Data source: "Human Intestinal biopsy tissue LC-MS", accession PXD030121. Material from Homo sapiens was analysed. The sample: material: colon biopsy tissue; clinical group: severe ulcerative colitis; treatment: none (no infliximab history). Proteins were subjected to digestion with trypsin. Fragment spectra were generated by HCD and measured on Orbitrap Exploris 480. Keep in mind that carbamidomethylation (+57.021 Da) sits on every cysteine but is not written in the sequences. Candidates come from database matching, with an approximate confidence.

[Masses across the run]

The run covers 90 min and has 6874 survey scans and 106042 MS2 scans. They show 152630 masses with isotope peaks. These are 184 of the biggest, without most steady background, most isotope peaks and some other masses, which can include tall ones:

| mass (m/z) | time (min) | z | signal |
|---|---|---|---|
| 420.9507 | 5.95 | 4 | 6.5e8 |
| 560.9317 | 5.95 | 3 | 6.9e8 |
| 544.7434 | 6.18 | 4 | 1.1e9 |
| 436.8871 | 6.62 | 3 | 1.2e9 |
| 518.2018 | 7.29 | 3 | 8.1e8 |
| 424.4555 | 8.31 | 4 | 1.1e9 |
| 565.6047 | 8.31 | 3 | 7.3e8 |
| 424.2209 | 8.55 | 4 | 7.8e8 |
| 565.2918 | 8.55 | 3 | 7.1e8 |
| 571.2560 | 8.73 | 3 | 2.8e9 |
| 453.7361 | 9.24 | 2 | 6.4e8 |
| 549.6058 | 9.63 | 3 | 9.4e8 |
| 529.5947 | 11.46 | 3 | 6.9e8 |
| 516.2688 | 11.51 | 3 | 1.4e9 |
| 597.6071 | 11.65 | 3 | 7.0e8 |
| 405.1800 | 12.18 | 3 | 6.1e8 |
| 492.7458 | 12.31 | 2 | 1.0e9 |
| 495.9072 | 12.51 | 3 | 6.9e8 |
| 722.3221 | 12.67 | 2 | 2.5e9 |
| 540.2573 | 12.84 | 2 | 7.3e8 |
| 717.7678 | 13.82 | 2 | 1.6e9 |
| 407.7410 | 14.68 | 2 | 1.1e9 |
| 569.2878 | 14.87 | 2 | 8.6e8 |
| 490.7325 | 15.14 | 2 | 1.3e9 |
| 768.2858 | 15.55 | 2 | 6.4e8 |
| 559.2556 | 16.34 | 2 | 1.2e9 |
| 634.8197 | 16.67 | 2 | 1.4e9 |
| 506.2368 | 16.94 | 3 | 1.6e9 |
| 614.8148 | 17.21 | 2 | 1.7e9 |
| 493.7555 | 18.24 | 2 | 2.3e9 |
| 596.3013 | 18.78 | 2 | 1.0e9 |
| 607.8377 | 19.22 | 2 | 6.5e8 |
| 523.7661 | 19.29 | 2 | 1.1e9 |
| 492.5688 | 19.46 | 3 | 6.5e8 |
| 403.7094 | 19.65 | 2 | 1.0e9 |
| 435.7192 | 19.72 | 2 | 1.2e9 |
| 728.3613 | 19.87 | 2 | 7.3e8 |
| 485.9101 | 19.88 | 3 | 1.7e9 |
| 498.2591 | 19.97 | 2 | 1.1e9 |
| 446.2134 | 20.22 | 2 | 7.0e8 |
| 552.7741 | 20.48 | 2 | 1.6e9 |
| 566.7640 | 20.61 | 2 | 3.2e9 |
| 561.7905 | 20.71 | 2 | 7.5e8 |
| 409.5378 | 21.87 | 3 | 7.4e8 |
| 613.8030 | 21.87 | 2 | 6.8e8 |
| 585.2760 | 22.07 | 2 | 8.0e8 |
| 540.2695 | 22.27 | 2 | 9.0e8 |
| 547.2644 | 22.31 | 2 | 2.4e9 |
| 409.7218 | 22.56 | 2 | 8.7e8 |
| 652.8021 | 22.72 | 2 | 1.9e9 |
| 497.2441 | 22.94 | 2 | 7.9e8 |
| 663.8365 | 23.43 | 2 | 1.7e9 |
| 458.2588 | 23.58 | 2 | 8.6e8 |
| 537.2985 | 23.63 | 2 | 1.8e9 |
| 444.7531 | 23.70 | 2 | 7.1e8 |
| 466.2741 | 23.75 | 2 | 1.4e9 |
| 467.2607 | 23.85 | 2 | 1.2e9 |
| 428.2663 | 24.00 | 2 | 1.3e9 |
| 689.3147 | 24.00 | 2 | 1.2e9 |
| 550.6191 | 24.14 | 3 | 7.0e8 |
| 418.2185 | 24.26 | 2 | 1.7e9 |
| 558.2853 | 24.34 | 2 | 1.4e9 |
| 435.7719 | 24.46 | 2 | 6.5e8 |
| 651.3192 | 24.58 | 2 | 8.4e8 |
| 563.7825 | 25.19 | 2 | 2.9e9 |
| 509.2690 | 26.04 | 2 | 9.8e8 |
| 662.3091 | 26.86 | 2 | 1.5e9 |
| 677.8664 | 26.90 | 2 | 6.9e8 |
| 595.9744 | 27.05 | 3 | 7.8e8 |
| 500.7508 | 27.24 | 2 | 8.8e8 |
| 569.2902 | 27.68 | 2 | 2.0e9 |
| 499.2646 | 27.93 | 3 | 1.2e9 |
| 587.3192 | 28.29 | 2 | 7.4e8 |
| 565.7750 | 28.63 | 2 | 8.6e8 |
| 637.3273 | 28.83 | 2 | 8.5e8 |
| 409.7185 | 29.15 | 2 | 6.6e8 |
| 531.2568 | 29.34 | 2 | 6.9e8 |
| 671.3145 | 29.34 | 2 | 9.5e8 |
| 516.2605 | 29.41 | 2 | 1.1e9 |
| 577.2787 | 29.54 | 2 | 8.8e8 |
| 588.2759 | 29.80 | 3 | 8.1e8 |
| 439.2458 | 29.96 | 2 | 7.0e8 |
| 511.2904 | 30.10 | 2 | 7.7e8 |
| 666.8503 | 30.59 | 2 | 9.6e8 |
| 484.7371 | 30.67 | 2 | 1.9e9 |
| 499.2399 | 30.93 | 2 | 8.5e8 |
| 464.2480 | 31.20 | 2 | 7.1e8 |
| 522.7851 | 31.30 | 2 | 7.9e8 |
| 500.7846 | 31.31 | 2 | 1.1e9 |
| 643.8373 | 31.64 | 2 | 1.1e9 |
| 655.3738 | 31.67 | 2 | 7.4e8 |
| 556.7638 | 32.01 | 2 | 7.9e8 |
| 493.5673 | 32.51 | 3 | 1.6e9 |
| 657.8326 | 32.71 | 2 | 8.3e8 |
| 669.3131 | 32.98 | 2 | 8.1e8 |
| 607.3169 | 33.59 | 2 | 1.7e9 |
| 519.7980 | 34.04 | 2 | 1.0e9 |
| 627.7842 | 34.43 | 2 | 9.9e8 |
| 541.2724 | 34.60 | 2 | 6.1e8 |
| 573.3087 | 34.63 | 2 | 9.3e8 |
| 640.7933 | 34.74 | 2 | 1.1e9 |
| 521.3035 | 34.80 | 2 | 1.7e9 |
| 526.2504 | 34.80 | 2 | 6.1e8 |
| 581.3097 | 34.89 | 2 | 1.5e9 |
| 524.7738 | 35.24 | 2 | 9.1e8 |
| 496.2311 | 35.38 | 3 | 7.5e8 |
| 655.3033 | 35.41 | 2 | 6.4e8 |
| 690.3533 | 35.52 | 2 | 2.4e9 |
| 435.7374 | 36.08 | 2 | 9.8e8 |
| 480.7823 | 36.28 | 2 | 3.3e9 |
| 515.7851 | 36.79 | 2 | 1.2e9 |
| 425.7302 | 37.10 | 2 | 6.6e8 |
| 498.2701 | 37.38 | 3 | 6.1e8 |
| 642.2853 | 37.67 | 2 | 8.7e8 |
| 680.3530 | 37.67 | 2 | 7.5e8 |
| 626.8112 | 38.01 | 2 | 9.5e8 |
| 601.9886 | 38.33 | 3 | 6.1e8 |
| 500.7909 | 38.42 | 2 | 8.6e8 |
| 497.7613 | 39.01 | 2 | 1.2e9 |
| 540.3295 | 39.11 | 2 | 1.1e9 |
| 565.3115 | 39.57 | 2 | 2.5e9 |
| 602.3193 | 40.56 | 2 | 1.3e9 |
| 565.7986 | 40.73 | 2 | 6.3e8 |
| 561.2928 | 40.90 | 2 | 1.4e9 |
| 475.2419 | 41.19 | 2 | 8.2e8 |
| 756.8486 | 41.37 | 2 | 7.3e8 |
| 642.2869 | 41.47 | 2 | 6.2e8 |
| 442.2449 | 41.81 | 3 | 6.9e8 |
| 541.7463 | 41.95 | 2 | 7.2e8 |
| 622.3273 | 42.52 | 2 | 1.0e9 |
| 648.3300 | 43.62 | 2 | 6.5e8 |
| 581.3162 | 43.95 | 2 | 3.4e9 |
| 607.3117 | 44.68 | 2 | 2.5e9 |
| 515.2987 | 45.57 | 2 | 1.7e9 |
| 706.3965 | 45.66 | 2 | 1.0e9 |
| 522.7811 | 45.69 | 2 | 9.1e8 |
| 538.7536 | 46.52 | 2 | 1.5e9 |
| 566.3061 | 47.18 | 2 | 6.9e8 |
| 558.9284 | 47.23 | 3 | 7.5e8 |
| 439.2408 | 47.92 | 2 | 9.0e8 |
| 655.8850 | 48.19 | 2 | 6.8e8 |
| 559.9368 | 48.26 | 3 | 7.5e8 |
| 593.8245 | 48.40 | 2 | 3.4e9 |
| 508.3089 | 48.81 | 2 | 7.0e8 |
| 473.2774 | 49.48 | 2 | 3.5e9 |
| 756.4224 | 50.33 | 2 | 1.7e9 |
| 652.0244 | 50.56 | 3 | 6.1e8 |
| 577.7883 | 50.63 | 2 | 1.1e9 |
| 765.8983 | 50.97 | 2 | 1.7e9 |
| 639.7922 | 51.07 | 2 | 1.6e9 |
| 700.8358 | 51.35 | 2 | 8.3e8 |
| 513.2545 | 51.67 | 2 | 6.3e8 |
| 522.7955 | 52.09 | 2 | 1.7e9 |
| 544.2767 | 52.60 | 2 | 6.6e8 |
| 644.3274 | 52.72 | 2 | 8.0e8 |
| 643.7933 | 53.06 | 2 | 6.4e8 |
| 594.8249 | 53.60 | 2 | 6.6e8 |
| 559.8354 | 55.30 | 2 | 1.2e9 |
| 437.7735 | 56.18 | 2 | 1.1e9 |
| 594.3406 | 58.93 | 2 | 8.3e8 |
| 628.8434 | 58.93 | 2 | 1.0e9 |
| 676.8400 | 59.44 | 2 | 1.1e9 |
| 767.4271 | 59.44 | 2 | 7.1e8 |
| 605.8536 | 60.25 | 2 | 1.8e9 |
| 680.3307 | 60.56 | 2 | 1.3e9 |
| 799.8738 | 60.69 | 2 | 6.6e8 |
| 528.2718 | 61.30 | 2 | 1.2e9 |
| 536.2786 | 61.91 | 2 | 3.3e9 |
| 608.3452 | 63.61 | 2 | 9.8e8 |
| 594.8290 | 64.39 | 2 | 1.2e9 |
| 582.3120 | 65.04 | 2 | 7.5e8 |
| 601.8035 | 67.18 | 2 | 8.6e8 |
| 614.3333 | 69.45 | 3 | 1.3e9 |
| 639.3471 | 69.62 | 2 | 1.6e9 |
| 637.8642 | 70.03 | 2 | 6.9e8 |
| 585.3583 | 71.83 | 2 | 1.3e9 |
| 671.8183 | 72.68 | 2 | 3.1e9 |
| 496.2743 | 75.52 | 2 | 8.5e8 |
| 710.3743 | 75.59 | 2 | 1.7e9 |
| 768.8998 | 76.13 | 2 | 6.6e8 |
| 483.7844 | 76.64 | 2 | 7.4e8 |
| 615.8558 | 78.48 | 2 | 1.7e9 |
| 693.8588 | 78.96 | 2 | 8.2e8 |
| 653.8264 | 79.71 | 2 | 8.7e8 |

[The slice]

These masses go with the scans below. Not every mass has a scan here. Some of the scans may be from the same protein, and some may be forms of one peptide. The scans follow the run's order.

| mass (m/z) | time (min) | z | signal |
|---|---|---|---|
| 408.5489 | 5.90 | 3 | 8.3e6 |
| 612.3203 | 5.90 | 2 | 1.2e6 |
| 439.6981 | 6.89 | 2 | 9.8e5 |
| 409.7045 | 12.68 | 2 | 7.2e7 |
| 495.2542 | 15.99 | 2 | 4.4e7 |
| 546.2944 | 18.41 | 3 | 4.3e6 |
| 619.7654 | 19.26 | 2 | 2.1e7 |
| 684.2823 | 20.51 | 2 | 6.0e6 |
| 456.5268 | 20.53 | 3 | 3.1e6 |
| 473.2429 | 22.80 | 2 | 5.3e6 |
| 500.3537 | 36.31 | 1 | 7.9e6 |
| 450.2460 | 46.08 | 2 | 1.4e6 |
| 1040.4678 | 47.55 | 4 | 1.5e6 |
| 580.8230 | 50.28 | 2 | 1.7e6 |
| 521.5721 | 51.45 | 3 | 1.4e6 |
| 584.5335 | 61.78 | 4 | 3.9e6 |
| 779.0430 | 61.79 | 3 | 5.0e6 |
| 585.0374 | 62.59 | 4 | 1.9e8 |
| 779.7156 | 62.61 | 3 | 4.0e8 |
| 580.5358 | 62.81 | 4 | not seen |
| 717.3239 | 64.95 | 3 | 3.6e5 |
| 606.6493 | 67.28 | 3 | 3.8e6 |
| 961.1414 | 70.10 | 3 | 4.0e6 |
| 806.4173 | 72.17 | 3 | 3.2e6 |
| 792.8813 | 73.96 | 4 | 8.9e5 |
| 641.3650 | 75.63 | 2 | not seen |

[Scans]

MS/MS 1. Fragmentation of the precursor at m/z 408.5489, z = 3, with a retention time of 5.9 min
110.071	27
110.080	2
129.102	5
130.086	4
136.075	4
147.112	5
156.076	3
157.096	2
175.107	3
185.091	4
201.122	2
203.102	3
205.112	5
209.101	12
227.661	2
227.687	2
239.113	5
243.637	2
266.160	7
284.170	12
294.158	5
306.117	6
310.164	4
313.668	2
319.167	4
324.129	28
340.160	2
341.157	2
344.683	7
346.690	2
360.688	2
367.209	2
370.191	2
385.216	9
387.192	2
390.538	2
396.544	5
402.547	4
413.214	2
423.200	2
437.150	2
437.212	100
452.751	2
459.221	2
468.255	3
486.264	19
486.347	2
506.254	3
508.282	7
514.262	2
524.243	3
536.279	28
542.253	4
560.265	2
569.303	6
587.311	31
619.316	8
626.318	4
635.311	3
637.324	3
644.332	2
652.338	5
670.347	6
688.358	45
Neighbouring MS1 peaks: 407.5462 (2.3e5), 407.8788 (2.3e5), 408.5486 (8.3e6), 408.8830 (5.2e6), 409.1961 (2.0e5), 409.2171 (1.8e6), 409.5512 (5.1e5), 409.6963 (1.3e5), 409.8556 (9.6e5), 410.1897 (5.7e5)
Possible peptides:
#1 HADIVTTTTHK (99%)
Interpreted peaks: Imm-H = 110.07, y1-18 = 129.10, y1-17 = 130.09, y1 = 147.11, internal-TT-28 = 175.11, internal-TT-18 = 185.09, internal-VT = 201.12, internal-TT = 203.10, b2 = 209.10, internal-TH = 239.11, y4(2+) = 243.64, y2-18 = 266.16, y2 = 284.17, y5(2+) = 294.16, b3-18 = 306.12, b6-18(2+) = 310.16, b6(2+) = 319.17, b3 = 324.13, internal-TTH = 340.16, y6(2+) = 344.68, b7-18(2+) = 360.69, y3-18 = 367.21, y3 = 385.22, parent-18(3+) = 402.55, b4 = 437.21, y4-18 = 468.26, y4 = 486.26, a5 = 508.28, b5 = 536.28, y5-18 = 569.30, y5 = 587.31, b6-18 = 619.32, b6 = 637.32, y6-18 = 670.35, y6 = 688.36

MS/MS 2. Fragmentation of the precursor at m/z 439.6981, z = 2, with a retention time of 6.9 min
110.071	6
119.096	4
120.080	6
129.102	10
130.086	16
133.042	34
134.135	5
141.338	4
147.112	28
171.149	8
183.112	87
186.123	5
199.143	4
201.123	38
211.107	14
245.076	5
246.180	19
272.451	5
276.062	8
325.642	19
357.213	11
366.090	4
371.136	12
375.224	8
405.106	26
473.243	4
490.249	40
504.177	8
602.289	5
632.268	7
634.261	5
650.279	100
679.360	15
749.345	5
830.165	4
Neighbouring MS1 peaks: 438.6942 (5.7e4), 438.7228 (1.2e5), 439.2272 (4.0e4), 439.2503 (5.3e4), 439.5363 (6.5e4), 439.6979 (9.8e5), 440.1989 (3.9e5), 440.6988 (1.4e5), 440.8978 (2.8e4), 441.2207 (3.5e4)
Possible peptides:
#1 EVCDEVK (99%)
Interpreted peaks: y1-18 = 129.10, y1-17 = 130.09, Imm-C(cam) = 133.04, y1 = 147.11, a2 = 201.12, b2-18 = 211.11, internal-DE = 245.08, y2 = 246.18, internal-CD = 276.06, y5(2+) = 325.64, y3-18 = 357.21, b3-18 = 371.14, y3 = 375.22, internal-CDE = 405.11, y4 = 490.25, b4 = 504.18, y5-18 = 632.27, y5 = 650.28, y6 = 749.35

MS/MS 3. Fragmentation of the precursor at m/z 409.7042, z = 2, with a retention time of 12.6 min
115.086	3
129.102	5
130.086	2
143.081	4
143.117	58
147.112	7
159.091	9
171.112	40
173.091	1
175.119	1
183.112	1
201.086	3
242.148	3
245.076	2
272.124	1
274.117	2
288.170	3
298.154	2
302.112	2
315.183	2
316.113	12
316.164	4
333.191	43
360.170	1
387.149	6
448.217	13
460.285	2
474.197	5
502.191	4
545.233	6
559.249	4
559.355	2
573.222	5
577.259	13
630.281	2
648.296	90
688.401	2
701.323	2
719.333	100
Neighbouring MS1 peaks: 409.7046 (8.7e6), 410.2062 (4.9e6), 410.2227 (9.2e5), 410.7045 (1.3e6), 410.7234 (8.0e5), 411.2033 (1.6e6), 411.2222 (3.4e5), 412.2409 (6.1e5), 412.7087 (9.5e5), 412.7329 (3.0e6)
Possible peptides:
#1 VAAEDWK (99%)
Interpreted peaks: internal-AA-28 = 115.09, y1-18 = 129.10, y1-17 = 130.09, internal-AA = 143.08, a2 = 143.12, y1 = 147.11, Imm-W = 159.09, b2 = 171.11, internal-AE-28 = 173.09, internal-AE = 201.09, b3 = 242.15, internal-ED = 245.08, internal-AAE = 272.12, internal-DW-28 = 274.12, internal-DW = 302.11, y2-18 = 315.18, internal-AED = 316.11, y2-17 = 316.16, y2 = 333.19, y6(2+) = 360.17, internal-AAED = 387.15, y3 = 448.22, internal-AEDW = 502.19, y4-18 = 559.25, y4 = 577.26, y5-18 = 630.28, y5 = 648.30, y6-18 = 701.32, y6 = 719.33

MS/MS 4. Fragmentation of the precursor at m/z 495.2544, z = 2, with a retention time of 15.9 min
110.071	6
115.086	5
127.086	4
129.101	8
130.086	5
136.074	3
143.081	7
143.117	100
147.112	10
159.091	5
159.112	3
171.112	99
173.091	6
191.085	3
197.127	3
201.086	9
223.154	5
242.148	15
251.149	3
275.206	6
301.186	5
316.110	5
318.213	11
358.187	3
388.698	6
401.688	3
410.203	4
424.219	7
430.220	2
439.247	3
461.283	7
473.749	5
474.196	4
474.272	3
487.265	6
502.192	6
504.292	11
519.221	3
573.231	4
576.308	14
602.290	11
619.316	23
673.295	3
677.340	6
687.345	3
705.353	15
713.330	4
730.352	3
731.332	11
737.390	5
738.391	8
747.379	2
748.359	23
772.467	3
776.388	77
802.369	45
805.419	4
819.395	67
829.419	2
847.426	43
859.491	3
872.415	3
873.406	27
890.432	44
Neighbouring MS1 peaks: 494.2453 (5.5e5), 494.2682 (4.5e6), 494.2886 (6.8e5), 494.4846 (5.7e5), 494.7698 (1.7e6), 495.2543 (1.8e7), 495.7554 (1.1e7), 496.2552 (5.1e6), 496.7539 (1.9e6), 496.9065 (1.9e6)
Against scan 3, this peptide measures about 171.10 Da heavier. Shared peaks include scan 3's b2, b3 and y1. Moved by the same mass: that scan's y2 to 504.29 (y3 here), y3 to 619.32 (y4 here), y4 to 748.36 (y5 here), y5 to 819.40 (y6 here), y6 to 890.43 (y7 here).
Possible peptides:
#1 VAAEDWK(carb)K (90%)
Interpreted peaks: internal-AA-28 = 115.09, y1-18 = 129.10, y1-17 = 130.09, internal-AA = 143.08, a2 = 143.12, y1 = 147.11, Imm-W = 159.09, b2 = 171.11, internal-AE-28 = 173.09, internal-AE = 201.09, b3 = 242.15, y2-17 = 301.19, internal-AED = 316.11, y2 = 318.21, internal-WK(carb) = 358.19, y6-17(2+) = 401.69, y6(2+) = 410.20, y3-17 = 487.27, internal-AEDW = 502.19, y3 = 504.29, y4-17 = 602.29, y4 = 619.32, y5-18 = 730.35, y5-17 = 731.33, y5 = 748.36, y6-17 = 802.37, y6 = 819.40, y7-18 = 872.42, y7-17 = 873.41, y7 = 890.43

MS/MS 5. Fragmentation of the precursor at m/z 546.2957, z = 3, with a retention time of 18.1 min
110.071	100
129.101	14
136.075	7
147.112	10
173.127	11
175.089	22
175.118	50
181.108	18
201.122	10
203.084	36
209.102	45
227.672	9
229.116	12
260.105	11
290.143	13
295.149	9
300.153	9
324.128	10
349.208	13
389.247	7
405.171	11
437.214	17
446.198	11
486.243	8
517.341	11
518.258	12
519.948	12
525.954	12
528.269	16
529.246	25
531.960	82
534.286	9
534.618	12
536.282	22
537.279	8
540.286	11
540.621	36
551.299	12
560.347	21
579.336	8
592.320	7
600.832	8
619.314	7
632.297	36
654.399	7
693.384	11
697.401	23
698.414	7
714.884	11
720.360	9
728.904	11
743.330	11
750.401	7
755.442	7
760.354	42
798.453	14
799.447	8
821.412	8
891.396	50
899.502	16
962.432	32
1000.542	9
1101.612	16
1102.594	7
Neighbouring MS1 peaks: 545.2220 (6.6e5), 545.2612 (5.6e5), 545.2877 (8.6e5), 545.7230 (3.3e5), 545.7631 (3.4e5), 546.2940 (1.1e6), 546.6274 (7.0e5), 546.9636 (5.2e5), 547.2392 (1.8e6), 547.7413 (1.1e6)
Relative to scan 1, this peptide measures about 413.24 Da heavier. Shared peaks include that scan's b2, b3, b4 and b5. Moved by the same mass: scan 1's y1 to 560.35 (y4 here), y2 to 697.40 (y5 here), y3 to 798.45 (y6 here), y4 to 899.50 (y7 here), y5 to 1000.54 (y8 here).
Possible peptides:
#1 HADIVTTTTHK(carb)TLR (90%)
Interpreted peaks: Imm-H = 110.07, internal-VT-28 = 173.13, y1 = 175.12, a2 = 181.11, internal-VT = 201.12, b2 = 209.10, internal-DI = 229.12, internal-ADI = 300.15, b3 = 324.13, y5(2+) = 349.21, y3 = 389.25, b4 = 437.21, b5 = 536.28, parent-18(3+) = 540.29, parent-17(3+) = 540.62, y9(2+) = 551.30, y4 = 560.35, y10-17(2+) = 592.32, y10(2+) = 600.83, b6-18 = 619.31, y5 = 697.40, y12(2+) = 714.88, b7-18 = 720.36, y13(2+) = 750.40, y6 = 798.45, b8-18 = 821.41, y7 = 899.50, y8 = 1000.54, y9 = 1101.61

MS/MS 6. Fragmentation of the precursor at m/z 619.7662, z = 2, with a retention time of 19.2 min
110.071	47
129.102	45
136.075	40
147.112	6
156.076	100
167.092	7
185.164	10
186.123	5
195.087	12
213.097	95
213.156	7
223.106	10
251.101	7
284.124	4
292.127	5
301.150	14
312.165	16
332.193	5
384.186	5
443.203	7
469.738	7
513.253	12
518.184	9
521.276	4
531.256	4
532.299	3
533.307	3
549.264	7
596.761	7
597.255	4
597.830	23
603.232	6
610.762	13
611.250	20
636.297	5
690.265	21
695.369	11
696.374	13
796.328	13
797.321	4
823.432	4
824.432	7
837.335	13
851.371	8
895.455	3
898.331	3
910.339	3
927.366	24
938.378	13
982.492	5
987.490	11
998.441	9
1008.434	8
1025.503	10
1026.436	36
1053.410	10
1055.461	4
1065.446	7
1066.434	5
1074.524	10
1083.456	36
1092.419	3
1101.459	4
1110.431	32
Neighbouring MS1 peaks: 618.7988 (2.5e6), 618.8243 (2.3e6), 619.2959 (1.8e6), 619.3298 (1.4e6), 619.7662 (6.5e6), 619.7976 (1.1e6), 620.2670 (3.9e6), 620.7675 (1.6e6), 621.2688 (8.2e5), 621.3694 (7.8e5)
Possible peptides:
#1 KGDTFSCMVGH (99%)
Interpreted peaks: Imm-H = 110.07, y1 = 156.08, b2 = 186.12, y2-18 = 195.09, y2 = 213.10, b3-17 = 284.12, b3 = 301.15, y3 = 312.17, b4-18 = 384.19, y4 = 443.20, b5-18 = 531.26, b5 = 549.26, y5 = 603.23, parent-18(2+) = 610.76, parent-17(2+) = 611.25, b6 = 636.30, y6 = 690.27, b7 = 796.33, y7 = 837.34, b8-17 = 910.34, b8 = 927.37, y8 = 938.38, a9 = 998.44, b9-18 = 1008.43, b9 = 1026.44, y9 = 1053.41, a10 = 1055.46, b10-18 = 1065.45, b10-17 = 1066.43, b10 = 1083.46, y10-18 = 1092.42, y10 = 1110.43

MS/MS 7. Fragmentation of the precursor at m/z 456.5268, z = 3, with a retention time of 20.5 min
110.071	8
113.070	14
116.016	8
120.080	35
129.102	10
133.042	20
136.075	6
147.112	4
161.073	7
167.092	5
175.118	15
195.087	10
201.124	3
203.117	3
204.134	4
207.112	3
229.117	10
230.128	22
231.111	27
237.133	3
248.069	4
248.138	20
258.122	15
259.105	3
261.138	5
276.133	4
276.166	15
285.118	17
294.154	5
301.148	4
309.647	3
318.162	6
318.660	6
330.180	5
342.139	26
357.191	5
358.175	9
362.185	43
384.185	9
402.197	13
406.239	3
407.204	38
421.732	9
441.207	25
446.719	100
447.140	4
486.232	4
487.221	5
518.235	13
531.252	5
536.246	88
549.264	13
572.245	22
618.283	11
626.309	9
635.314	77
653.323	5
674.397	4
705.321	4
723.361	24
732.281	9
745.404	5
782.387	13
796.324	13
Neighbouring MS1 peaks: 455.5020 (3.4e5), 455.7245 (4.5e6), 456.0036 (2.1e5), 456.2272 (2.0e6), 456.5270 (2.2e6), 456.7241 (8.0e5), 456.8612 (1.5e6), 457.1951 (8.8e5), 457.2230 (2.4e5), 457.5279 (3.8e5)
Compared with scan 6, this peptide measures about 129.04 Da heavier. The peaks in common include scan 6's b3, b5 and b7. Moved by the same mass: that scan's y1 to 285.12 (y2 here), y2 to 342.14 (y3 here), y3 to 441.21 (y4 here), y4 to 572.25 (y5 here), y5 to 732.28 (y6 here).
Possible peptides:
#1 KGDTFSCMVGHE (99%)
Interpreted peaks: Imm-H = 110.07, Imm-F = 120.08, Imm-C(cam) = 133.04, y2 = 285.12, internal-VGH = 294.15, b3 = 301.15, b6-18(2+) = 309.65, y3 = 342.14, b4-18 = 384.19, b4 = 402.20, y4 = 441.21, b5-18 = 531.25, b5 = 549.26, y5 = 572.25, b6-18 = 618.28, y6 = 732.28, b7 = 796.32

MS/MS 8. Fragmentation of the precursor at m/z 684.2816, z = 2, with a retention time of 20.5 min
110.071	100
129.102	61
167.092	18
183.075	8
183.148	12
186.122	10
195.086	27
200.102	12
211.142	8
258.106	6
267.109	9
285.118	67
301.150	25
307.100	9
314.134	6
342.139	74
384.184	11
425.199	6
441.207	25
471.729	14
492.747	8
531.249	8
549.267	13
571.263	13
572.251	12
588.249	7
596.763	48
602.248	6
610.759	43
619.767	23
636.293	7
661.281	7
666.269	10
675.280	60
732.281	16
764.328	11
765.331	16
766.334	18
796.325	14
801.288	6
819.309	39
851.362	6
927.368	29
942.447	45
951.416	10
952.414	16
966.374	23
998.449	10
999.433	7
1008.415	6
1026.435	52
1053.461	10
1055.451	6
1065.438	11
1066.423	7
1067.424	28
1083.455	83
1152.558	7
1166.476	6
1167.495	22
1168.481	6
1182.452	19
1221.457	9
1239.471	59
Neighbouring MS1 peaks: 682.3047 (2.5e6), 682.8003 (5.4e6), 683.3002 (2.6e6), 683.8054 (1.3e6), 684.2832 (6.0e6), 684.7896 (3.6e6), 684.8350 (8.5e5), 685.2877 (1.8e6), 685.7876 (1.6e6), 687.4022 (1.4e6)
Same neutral mass as scan 7, in a different charge state and at about the same time. Shared peaks include scan 7's b3, b5, b7, y2, y3, y4, y5 and y6.
Possible peptides:
#1 KGDTFSCMVGHE (90%)
Interpreted peaks: Imm-H = 110.07, internal-GH-28 = 167.09, b2 = 186.12, internal-GH = 195.09, y2-18 = 267.11, y2 = 285.12, b3 = 301.15, y3 = 342.14, b4-18 = 384.18, y4 = 441.21, b5-18 = 531.25, b5 = 549.27, y5 = 572.25, b11-17(2+) = 602.25, b11(2+) = 610.76, b6 = 636.29, parent-18(2+) = 675.28, y6 = 732.28, b7 = 796.33, y7 = 819.31, b8 = 927.37, y8 = 966.37, b9-18 = 1008.42, b9 = 1026.44, b10-18 = 1065.44, b10-17 = 1066.42, y9 = 1067.42, b10 = 1083.46, y10 = 1182.45, y11-18 = 1221.46, y11 = 1239.47

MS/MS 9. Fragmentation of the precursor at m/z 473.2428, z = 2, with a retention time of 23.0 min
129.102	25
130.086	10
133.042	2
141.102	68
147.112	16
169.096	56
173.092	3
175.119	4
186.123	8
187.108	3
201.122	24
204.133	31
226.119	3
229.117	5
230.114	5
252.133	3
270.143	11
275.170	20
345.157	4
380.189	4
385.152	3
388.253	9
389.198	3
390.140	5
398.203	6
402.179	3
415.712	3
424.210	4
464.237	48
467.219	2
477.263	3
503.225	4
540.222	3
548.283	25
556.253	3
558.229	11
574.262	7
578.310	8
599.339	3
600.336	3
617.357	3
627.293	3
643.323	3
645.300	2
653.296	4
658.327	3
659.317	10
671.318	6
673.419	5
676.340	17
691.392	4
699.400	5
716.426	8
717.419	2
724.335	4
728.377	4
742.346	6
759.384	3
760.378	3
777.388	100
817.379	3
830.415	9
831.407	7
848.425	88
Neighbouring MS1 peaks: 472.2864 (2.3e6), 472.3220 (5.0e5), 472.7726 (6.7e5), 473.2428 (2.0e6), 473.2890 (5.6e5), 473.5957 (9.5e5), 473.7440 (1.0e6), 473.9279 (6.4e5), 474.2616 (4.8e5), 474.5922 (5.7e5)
Possible peptides:
#1 PATQCLAGK (99%)
Interpreted peaks: y1-18 = 129.10, y1-17 = 130.09, Imm-C(cam) = 133.04, a2 = 141.10, y1 = 147.11, b2 = 169.10, internal-AT = 173.09, y2-18 = 186.12, y2-17 = 187.11, y2 = 204.13, internal-TQ = 230.11, b3-18 = 252.13, b3 = 270.14, y3 = 275.17, internal-CLA = 345.16, b4-18 = 380.19, y4 = 388.25, y7(2+) = 389.20, internal-TQC = 390.14, b4 = 398.20, internal-QCL = 402.18, y8-18(2+) = 415.71, parent-18(2+) = 464.24, internal-TQCL = 503.23, b5-18 = 540.22, y5 = 548.28, b5 = 558.23, a6 = 643.32, y6-17 = 659.32, b6 = 671.32, y6 = 676.34, b7-18 = 724.34, b7 = 742.35, y7-18 = 759.38, y7 = 777.39, y8-18 = 830.42, y8 = 848.43

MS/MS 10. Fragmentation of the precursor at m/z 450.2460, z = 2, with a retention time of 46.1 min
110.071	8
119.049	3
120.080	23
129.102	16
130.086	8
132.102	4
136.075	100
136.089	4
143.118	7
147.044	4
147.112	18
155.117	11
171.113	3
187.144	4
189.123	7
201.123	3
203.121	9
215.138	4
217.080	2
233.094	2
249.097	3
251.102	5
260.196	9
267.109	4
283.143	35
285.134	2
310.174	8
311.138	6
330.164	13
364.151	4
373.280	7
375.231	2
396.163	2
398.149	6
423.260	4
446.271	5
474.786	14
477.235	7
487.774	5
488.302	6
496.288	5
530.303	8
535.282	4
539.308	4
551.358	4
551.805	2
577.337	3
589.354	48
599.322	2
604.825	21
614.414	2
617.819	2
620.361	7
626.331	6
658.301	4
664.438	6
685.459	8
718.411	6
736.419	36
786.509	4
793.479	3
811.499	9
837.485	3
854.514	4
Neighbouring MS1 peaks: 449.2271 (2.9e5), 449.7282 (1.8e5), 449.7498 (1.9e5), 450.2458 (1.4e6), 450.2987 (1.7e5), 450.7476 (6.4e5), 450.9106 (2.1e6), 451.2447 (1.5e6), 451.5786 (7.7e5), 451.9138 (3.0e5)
Possible peptides:
#1 YFTDIIK (99%)
Interpreted peaks: Imm-F = 120.08, y1-18 = 129.10, y1-17 = 130.09, Imm-Y = 136.08, y1 = 147.11, internal-TD = 217.08, y2 = 260.20, a2 = 283.14, b2 = 311.14, internal-TDI = 330.16, internal-FTD = 364.15, y3 = 373.28, internal-FTDI = 477.24, y4 = 488.30, y5 = 589.35, y6-18 = 718.41, y6 = 736.42

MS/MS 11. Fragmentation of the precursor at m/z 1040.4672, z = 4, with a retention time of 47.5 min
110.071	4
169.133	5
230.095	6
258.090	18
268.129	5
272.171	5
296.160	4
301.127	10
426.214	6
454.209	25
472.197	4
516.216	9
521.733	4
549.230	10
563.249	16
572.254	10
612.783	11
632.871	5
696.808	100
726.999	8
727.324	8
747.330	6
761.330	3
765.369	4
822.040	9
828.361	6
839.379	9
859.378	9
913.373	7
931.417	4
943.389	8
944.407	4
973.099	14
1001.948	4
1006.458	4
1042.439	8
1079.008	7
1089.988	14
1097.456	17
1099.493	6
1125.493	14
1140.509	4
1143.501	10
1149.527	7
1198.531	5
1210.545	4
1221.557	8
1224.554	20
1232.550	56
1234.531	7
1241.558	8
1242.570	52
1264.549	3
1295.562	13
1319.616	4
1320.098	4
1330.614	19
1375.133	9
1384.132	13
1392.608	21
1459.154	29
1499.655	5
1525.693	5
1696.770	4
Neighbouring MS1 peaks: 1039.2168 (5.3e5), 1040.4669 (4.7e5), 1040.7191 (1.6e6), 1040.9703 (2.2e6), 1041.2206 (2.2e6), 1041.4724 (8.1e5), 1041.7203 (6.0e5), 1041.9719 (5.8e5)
Possible peptides: no peptide assigned

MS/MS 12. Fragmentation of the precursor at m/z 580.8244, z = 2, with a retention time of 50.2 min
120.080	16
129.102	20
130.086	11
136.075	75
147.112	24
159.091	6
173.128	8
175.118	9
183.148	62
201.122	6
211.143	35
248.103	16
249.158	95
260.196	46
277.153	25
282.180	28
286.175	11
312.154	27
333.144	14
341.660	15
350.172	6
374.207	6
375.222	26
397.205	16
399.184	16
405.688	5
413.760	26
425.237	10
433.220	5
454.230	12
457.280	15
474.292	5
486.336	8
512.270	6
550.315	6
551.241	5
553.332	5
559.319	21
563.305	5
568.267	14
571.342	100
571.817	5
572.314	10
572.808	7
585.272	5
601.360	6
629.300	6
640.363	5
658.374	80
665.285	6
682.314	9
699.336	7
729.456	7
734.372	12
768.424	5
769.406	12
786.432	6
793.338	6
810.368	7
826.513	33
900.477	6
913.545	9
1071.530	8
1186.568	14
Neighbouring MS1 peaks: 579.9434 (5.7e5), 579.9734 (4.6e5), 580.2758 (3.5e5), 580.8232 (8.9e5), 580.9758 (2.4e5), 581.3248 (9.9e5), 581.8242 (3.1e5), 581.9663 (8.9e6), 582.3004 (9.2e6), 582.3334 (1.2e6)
Possible peptides: no confident match

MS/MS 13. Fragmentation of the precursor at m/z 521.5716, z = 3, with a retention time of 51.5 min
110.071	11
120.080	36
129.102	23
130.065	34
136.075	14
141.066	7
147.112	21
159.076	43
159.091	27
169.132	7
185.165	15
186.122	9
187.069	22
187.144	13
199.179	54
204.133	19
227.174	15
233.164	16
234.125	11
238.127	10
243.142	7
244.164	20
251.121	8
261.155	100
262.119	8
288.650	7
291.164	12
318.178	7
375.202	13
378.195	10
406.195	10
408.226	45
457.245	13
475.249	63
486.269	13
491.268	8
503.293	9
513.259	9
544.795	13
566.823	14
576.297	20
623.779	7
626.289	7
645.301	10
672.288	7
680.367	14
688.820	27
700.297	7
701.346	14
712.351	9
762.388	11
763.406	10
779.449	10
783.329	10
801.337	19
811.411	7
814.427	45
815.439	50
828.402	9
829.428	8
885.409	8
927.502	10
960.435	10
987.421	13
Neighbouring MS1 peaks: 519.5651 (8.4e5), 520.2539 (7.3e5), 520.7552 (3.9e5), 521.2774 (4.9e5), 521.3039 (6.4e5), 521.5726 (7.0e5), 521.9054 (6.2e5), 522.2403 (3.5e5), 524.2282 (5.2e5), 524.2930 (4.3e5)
Possible peptides: no reliable match

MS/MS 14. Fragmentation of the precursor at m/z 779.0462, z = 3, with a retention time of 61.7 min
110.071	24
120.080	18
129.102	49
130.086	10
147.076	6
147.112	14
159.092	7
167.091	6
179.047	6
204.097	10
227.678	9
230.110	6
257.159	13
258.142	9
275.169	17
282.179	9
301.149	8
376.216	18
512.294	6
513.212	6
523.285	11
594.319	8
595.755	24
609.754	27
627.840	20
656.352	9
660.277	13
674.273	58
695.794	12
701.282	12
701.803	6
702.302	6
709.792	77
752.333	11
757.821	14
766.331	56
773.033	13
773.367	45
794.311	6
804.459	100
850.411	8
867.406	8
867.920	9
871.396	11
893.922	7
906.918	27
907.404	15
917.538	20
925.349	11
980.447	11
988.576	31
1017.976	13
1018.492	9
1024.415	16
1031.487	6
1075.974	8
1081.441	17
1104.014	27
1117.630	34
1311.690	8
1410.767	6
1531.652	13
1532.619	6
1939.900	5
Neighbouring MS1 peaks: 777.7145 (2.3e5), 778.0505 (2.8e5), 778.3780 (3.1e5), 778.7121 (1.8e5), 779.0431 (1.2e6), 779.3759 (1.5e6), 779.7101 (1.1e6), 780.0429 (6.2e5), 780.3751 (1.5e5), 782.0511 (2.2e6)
Possible peptides:
#1 KGDTFS(-h2o)CM(ox)VGHEALPLAFTQK (75%)
#2 KGDT(-h2o)FSCM(ox)VGHEALPLAFTQK (15%)
Interpreted peaks under the best match: Imm-H = 110.07, Imm-F = 120.08, y1-18 = 129.10, y1-17 = 130.09, y1 = 147.11, internal-TQ = 230.11, y2-18 = 257.16, y2-17 = 258.14, y2 = 275.17, internal-ALP = 282.18, b3 = 301.15, y3 = 376.22, y4 = 523.29, y5 = 594.32, b11(2+) = 609.75, y11(2+) = 627.84, y12(2+) = 656.35, b12(2+) = 674.27, b13-17(2+) = 701.28, b13(2+) = 709.79, b14-17(2+) = 757.82, b14(2+) = 766.33, parent-18(3+) = 773.03, parent-17(3+) = 773.37, y7 = 804.46, y15-18(2+) = 850.41, b16(2+) = 871.40, y16(2+) = 893.92, b17(2+) = 906.92, y8 = 917.54, b8 = 925.35, b18(2+) = 980.45, y9 = 988.58, y18(2+) = 1017.98, b9 = 1024.42, b10 = 1081.44, y20(2+) = 1104.01, y10 = 1117.63, y12 = 1311.69, y13 = 1410.77, b14 = 1531.65

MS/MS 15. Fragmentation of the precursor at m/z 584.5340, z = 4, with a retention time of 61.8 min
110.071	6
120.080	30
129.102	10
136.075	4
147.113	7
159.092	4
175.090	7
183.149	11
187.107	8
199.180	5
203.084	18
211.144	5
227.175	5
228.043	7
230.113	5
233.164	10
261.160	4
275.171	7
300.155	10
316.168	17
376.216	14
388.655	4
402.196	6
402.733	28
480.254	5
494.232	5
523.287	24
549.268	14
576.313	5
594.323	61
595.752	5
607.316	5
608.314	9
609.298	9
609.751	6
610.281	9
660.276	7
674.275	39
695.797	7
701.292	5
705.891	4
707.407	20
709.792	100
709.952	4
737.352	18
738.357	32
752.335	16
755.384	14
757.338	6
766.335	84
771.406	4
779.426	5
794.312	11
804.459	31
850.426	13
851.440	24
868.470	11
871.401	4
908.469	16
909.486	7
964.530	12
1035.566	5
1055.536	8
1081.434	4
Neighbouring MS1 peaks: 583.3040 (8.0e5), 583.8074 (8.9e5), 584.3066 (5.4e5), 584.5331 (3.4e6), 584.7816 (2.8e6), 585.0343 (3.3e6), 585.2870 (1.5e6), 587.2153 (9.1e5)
Possible peptides:
#1 KGDTFS(-h2o)CM(ox)VGHEALPLAFTQK (80%)
Interpreted peaks: Imm-H = 110.07, Imm-F = 120.08, y1-18 = 129.10, y1 = 147.11, internal-LP-28 = 183.15, internal-LP = 211.14, internal-TQ = 230.11, y2 = 275.17, y3 = 376.22, b4 = 402.20, y7(2+) = 402.73, y4 = 523.29, b5 = 549.27, y5-18 = 576.31, y5 = 594.32, b11(2+) = 609.75, b12(2+) = 674.28, y13(2+) = 705.89, y6 = 707.41, b13(2+) = 709.79, b14(2+) = 766.34, y7 = 804.46, b16(2+) = 871.40, b10 = 1081.43

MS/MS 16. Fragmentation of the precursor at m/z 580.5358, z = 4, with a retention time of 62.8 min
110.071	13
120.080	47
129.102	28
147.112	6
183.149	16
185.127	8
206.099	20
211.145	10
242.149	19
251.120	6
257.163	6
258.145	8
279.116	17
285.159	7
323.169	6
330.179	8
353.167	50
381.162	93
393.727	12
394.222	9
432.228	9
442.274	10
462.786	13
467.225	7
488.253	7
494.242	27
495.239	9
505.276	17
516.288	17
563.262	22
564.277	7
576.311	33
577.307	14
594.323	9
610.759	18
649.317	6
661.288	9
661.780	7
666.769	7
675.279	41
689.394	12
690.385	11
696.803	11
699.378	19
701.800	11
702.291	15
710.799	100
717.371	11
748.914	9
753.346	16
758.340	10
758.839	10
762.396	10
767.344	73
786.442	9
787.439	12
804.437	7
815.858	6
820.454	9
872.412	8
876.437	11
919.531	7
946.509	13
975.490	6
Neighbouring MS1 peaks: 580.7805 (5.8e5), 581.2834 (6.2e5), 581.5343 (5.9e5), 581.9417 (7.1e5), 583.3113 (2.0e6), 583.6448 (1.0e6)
Possible peptides:
#1 KGDTFSCMVGHEALPLAFT(-h2o)QK (40%)
Interpreted peaks: Imm-H = 110.07, Imm-F = 120.08, y1-18 = 129.10, y1 = 147.11, internal-LP-28 = 183.15, internal-AL = 185.13, internal-LP = 211.15, y2-17 = 258.15, y7(2+) = 393.73, y4-17 = 488.25, y4 = 505.28, y5 = 576.31, b11(2+) = 610.76, b12-17(2+) = 666.77, b12(2+) = 675.28, y6 = 689.39, b13-18(2+) = 701.80, b13-17(2+) = 702.29, b13(2+) = 710.80, b14-18(2+) = 758.34, b14-18(2+) isotope = 758.84, y14(2+) = 762.40, b14(2+) = 767.34, y7 = 786.44, b15(2+) = 815.86, b16(2+) = 872.41

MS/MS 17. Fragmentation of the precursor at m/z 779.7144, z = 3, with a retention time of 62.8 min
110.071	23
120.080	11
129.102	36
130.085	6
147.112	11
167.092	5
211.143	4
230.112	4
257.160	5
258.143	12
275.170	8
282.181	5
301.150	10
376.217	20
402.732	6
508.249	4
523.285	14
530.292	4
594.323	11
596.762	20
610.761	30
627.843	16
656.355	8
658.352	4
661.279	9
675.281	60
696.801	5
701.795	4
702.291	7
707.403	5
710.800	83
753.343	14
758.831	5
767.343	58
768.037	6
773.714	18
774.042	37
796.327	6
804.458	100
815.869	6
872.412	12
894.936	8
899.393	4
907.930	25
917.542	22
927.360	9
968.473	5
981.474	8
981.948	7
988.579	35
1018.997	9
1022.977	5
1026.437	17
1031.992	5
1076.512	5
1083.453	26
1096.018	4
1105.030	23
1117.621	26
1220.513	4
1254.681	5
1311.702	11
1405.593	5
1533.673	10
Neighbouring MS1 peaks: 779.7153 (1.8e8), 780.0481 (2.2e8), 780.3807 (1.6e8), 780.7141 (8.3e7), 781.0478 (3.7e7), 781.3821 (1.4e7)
Compared with scan 7, the neutral mass is about 969.56 Da heavier. The peaks in common include that scan's b3 and b7. Shifted by that mass: that scan's y2 to 1254.68 (y11 here), y3 to 1311.70 (y12 here).
Possible peptides:
#1 KGDTFSCMVGHEALPLAFTQK (99%)
Interpreted peaks: Imm-H = 110.07, Imm-F = 120.08, y1-18 = 129.10, y1-17 = 130.09, y1 = 147.11, internal-LP = 211.14, internal-TQ = 230.11, y2-18 = 257.16, y2-17 = 258.14, y2 = 275.17, internal-ALP = 282.18, b3 = 301.15, y3 = 376.22, y7(2+) = 402.73, y4 = 523.29, internal-PLAFT = 530.29, y5 = 594.32, b11(2+) = 610.76, y11(2+) = 627.84, y12(2+) = 656.36, internal-PLAFTQ = 658.35, b12(2+) = 675.28, b13-18(2+) = 701.80, b13-17(2+) = 702.29, y6 = 707.40, b13(2+) = 710.80, b14-17(2+) = 758.83, b14(2+) = 767.34, parent-18(3+) = 773.71, parent-17(3+) = 774.04, b7 = 796.33, y7 = 804.46, b15(2+) = 815.87, b16(2+) = 872.41, y16(2+) = 894.94, b17(2+) = 907.93, y8 = 917.54, b8 = 927.36, y17(2+) = 968.47, y9 = 988.58, y18(2+) = 1019.00, b19-18(2+) = 1022.98, b9 = 1026.44, b19(2+) = 1031.99, y19(2+) = 1076.51, b10 = 1083.45, b20(2+) = 1096.02, y20(2+) = 1105.03, y10 = 1117.62, b11 = 1220.51, y11 = 1254.68, y12 = 1311.70, b14 = 1533.67

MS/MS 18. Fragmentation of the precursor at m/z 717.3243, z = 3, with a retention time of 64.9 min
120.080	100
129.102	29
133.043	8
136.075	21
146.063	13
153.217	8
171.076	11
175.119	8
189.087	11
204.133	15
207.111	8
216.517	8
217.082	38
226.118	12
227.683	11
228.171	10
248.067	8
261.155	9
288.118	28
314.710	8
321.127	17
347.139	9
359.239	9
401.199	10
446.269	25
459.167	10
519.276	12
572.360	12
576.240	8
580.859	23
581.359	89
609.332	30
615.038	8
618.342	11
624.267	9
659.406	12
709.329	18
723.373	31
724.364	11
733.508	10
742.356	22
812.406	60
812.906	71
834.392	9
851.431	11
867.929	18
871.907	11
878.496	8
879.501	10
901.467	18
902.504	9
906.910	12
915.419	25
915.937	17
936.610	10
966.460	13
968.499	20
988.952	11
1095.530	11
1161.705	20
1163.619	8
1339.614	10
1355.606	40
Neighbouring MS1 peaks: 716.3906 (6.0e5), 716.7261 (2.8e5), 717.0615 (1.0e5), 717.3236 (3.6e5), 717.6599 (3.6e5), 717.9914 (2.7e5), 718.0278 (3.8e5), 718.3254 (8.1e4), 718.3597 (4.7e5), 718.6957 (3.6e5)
Possible peptides:
#1 (ac)-MFSCVKPYEDQNYSALR (99%)
Interpreted peaks: Imm-F = 120.08, Imm-C(cam) = 133.04, Imm-Y = 136.08, a1 = 146.06, y1 = 175.12, b2 = 321.13, internal-SCV = 347.14, y3 = 359.24, y4 = 446.27, y5 = 609.33, y6 = 723.37, y12(2+) = 742.36, y7-17 = 834.39, y7 = 851.43, y14(2+) = 871.91, y15-17(2+) = 906.91, y15(2+) = 915.42, y8 = 966.46, y16(2+) = 988.95, y11 = 1355.61

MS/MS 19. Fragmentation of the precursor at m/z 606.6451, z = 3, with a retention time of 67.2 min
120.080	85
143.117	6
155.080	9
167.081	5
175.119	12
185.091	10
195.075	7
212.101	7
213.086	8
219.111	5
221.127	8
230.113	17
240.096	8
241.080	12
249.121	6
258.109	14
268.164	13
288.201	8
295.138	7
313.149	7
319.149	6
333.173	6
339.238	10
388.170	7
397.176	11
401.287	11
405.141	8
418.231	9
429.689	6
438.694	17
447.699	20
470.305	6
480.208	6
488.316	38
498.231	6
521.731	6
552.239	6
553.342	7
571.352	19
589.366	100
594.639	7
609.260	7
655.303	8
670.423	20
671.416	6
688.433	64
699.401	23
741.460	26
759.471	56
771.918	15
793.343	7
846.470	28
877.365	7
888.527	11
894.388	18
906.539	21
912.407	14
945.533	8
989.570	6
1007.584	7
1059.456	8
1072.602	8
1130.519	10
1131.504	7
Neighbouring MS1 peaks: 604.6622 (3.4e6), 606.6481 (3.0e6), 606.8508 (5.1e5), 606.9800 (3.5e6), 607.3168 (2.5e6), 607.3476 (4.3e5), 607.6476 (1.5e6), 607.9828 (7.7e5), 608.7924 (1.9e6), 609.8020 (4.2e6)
Possible peptides:
#1 QEPSQGTT(-h2o)TFAVTSILR (35%)
#2 QEPSQGT(-h2o)TTFAVTSILR (30%)
#3 QEPS(-h2o)QGTTTFAVTSILR (15%)
#4 QEPSQGTTT(-h2o)FAVTSILR (5%)
Interpreted peaks under the best match: Imm-F = 120.08, internal-PS-18 = 167.08, y1 = 175.12, internal-PS = 185.09, internal-FA = 219.11, internal-TF-28 = 221.13, a2 = 230.11, b2-18 = 240.10, b2-17 = 241.08, internal-TF = 249.12, b2 = 258.11, y2 = 288.20, internal-PSQ-18 = 295.14, internal-PSQ = 313.15, y3 = 401.29, y4-18 = 470.31, y4 = 488.32, b5-18 = 552.24, y5-18 = 571.35, y5 = 589.37, b6-18 = 609.26, y6-18 = 670.42, y6-17 = 671.42, y6 = 688.43, y7-18 = 741.46, y7 = 759.47, y15-18(2+) = 771.92, b8-18 = 793.34, y8-18 = 888.53, b9-18 = 894.39, y8 = 906.54, b9 = 912.41, y9-18 = 989.57, y9 = 1007.58, b10 = 1059.46, y10-18 = 1072.60, b11 = 1130.52

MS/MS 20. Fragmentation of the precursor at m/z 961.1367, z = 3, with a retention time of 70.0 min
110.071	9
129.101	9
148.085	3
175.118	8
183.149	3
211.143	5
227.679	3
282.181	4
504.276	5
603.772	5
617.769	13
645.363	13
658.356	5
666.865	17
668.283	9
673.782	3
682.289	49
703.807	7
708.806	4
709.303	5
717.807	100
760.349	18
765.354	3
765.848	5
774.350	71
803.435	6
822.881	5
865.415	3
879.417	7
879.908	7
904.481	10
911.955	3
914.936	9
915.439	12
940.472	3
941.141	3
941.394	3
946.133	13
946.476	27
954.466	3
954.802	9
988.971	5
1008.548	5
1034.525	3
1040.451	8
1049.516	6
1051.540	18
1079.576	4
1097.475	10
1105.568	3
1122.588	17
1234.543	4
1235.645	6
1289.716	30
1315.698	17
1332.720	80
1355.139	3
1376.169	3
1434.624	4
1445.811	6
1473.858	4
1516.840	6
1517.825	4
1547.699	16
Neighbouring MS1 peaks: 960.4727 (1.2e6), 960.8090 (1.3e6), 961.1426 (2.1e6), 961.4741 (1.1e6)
Possible peptides:
#1 KGDTFSCM(ox)VGHEALPLAFTQK(carb)TIDR (35%)
Interpreted peaks: Imm-H = 110.07, y1 = 175.12, internal-ALP = 282.18, y4 = 504.28, y5-17 = 658.36, y11(2+) = 666.87, y6 = 803.44, y7 = 904.48, y8-17 = 1034.53, y8 = 1051.54, y9-17 = 1105.57, y9 = 1122.59, y11-17 = 1315.70, y11 = 1332.72, y12 = 1445.81, y13 = 1516.84

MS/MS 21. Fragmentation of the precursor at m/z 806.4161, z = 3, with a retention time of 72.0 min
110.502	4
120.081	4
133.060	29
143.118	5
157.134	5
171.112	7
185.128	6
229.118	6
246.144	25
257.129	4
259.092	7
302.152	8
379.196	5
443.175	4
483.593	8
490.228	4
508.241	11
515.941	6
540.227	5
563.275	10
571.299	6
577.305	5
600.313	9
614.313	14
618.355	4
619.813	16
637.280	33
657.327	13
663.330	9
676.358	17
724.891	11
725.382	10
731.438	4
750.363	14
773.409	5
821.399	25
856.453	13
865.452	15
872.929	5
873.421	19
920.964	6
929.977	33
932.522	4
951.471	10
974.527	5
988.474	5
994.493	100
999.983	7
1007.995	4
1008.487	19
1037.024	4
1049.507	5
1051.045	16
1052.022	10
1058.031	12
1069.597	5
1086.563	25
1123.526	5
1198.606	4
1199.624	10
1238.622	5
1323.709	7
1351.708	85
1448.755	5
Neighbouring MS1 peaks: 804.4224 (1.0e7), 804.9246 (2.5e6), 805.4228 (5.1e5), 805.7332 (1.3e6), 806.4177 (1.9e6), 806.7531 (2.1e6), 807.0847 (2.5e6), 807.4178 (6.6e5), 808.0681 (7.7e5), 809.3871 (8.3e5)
Possible peptides:
#1 SGNTFRPEVHLLPPPSEELALN (99%)
Interpreted peaks: Imm-F = 120.08, y1 = 133.06, internal-LA-28 = 157.13, internal-LA = 185.13, y2-17 = 229.12, y2 = 246.14, internal-EE = 259.09, internal-PPPS = 379.20, internal-PSEE = 443.18, internal-PPPSE = 508.24, internal-PPSEE = 540.23, b10(2+) = 563.28, b11(2+) = 619.81, internal-PPPSEE = 637.28, b12(2+) = 676.36, b13(2+) = 724.89, b14(2+) = 773.41, b16-18(2+) = 856.45, b16(2+) = 865.45, b17-18(2+) = 920.96, b17(2+) = 929.98, y9-18 = 951.47, b9 = 988.47, b18(2+) = 994.49, y10-17 = 1049.51, b19(2+) = 1051.05, b20(2+) = 1086.56, b11 = 1238.62, a12 = 1323.71, b12 = 1351.71, b13 = 1448.76

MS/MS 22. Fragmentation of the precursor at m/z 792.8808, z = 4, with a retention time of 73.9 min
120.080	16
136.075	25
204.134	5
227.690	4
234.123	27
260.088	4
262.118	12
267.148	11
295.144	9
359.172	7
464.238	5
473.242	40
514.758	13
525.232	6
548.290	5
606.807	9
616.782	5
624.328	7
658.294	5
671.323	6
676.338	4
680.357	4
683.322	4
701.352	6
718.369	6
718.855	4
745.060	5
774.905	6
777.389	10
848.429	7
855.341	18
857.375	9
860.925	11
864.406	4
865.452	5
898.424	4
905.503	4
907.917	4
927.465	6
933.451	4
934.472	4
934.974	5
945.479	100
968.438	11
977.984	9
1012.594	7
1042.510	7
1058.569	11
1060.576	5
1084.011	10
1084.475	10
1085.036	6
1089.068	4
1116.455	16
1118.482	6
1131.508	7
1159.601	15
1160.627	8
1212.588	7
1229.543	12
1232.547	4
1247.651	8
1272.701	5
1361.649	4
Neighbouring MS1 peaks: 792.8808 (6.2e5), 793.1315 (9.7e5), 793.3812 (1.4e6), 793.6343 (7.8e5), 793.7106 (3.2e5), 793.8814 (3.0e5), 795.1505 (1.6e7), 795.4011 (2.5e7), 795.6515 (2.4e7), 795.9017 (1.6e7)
Against scan 9, this peptide measures about 2223.02 Da heavier. Recurring here: that scan's y2, y5, y6, y7 and y8.
Possible peptides:
#1 NFPPSQDASGDLYTTSSQLTLPATQCLAGK (99%)
Interpreted peaks: Imm-F = 120.08, Imm-Y = 136.08, y2 = 204.13, a2 = 234.12, internal-SGD = 260.09, b2 = 262.12, b3 = 359.17, y9-18(2+) = 464.24, y9(2+) = 473.24, internal-PPSQD = 525.23, y5 = 548.29, b6 = 671.32, y6 = 676.34, y7 = 777.39, y8 = 848.43, b8 = 857.38, y9-18 = 927.47, y9 = 945.48, y10 = 1058.57, b11 = 1116.46, y11 = 1159.60, b12 = 1229.54, y12 = 1272.70

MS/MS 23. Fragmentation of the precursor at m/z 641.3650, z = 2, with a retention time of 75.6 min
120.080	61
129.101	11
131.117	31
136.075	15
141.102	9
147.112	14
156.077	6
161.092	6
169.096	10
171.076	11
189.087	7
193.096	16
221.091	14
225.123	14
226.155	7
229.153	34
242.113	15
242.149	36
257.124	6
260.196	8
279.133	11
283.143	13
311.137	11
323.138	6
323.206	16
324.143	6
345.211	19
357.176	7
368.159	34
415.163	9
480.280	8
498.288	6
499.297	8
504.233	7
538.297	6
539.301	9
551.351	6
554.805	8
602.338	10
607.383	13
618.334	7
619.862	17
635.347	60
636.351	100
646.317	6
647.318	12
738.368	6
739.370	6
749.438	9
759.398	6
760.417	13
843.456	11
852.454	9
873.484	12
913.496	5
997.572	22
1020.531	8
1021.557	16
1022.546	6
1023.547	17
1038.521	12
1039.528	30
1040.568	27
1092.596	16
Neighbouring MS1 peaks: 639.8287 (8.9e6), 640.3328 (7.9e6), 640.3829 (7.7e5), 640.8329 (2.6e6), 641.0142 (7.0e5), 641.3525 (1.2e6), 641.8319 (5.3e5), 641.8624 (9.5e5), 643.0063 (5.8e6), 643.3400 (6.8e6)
Possible peptides:
#1 LQDFK(carb)SFLLK (90%)
Interpreted peaks: Imm-F = 120.08, y1-18 = 129.10, y1 = 147.11, b2-17 = 225.12, b2 = 242.15, y2 = 260.20, b3 = 357.18, y5 = 607.38, y8-17 = 1023.55, y8 = 1040.57

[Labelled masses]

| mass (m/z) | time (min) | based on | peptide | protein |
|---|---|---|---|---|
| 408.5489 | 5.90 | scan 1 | HADIVTTTTHK | SHMT2 |
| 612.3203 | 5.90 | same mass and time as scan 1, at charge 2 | HADIVTTTTHK | SHMT2 |
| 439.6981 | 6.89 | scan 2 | EVCDEVK | SHMT2 |
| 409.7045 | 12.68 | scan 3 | VAAEDWK | IGHA1 (or a close relative) |
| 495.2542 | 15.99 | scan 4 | VAAEDWK(carb)K | IGHA1 (or a close relative) |
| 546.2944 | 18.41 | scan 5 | HADIVTTTTHK(carb)TLR | SHMT2 |
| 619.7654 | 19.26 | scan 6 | KGDTFSCMVGH | IGHA1 |
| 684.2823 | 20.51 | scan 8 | KGDTFSCMVGHE | IGHA1 |
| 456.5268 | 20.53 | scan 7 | KGDTFSCMVGHE | IGHA1 |
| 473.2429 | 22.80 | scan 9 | PATQCLAGK | IGHA1 |
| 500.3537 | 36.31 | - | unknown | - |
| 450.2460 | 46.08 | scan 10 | YFTDIIK | CAPN5 |
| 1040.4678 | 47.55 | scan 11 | unknown | - |
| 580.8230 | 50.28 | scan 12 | unknown | - |
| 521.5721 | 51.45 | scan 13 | unknown | - |
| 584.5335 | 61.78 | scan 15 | KGDTFS(-h2o)CM(ox)VGHEALPLAFTQK (uncertain) | IGHA1, if the peptide is right |
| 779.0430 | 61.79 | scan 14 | KGDTFS(-h2o)CM(ox)VGHEALPLAFTQK (site uncertain) | IGHA1 |
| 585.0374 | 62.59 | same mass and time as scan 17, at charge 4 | KGDTFSCMVGHEALPLAFTQK | IGHA1 |
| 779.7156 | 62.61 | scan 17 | KGDTFSCMVGHEALPLAFTQK | IGHA1 |
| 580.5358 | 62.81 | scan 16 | KGDTFSCMVGHEALPLAFT(-h2o)QK (only a guess) | IGHA1, if the peptide is right |
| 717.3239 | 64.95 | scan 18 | (ac)-MFSCVKPYEDQNYSALR | CAPN5 |
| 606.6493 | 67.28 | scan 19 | QEPSQGTT(-h2o)TFAVTSILR (site uncertain) | IGHA1 |
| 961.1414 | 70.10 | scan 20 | KGDTFSCM(ox)VGHEALPLAFTQK(carb)TIDR (only a guess) | IGHA1, if the peptide is right |
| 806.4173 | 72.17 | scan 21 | SGNTFRPEVHLLPPPSEELALN | IGHA1 (or a close relative) |
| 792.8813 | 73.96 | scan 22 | NFPPSQDASGDLYTTSSQLTLPATQCLAGK | IGHA1 |
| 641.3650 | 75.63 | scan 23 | LQDFK(carb)SFLLK | SHMT2 |

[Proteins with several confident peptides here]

- Scans 1, 2, 5 and 23: 4 peptides of Serine hydroxymethyltransferase, mitochondrial (SHMT2, P34897). These scans cover residues 239-245, 270-283 and 465-474 of its 504 residues.
- Scans 3, 4, 6, 7, 8, 9, 14, 17, 19, 21 and 22: 9 peptides of Immunoglobulin heavy constant alpha 1 (IGHA1, P01876). These scans cover residues 52-81, 222-243 and 283-327 of its 398 residues. 3 of the peptides could also come from a close relative. Scans 15, 16 and 20 may belong here too.
- Scans 10 and 18: 2 peptides of Calpain-5 (CAPN5, O15484). These scans cover residues 1-17 and 333-339 of its 640 residues.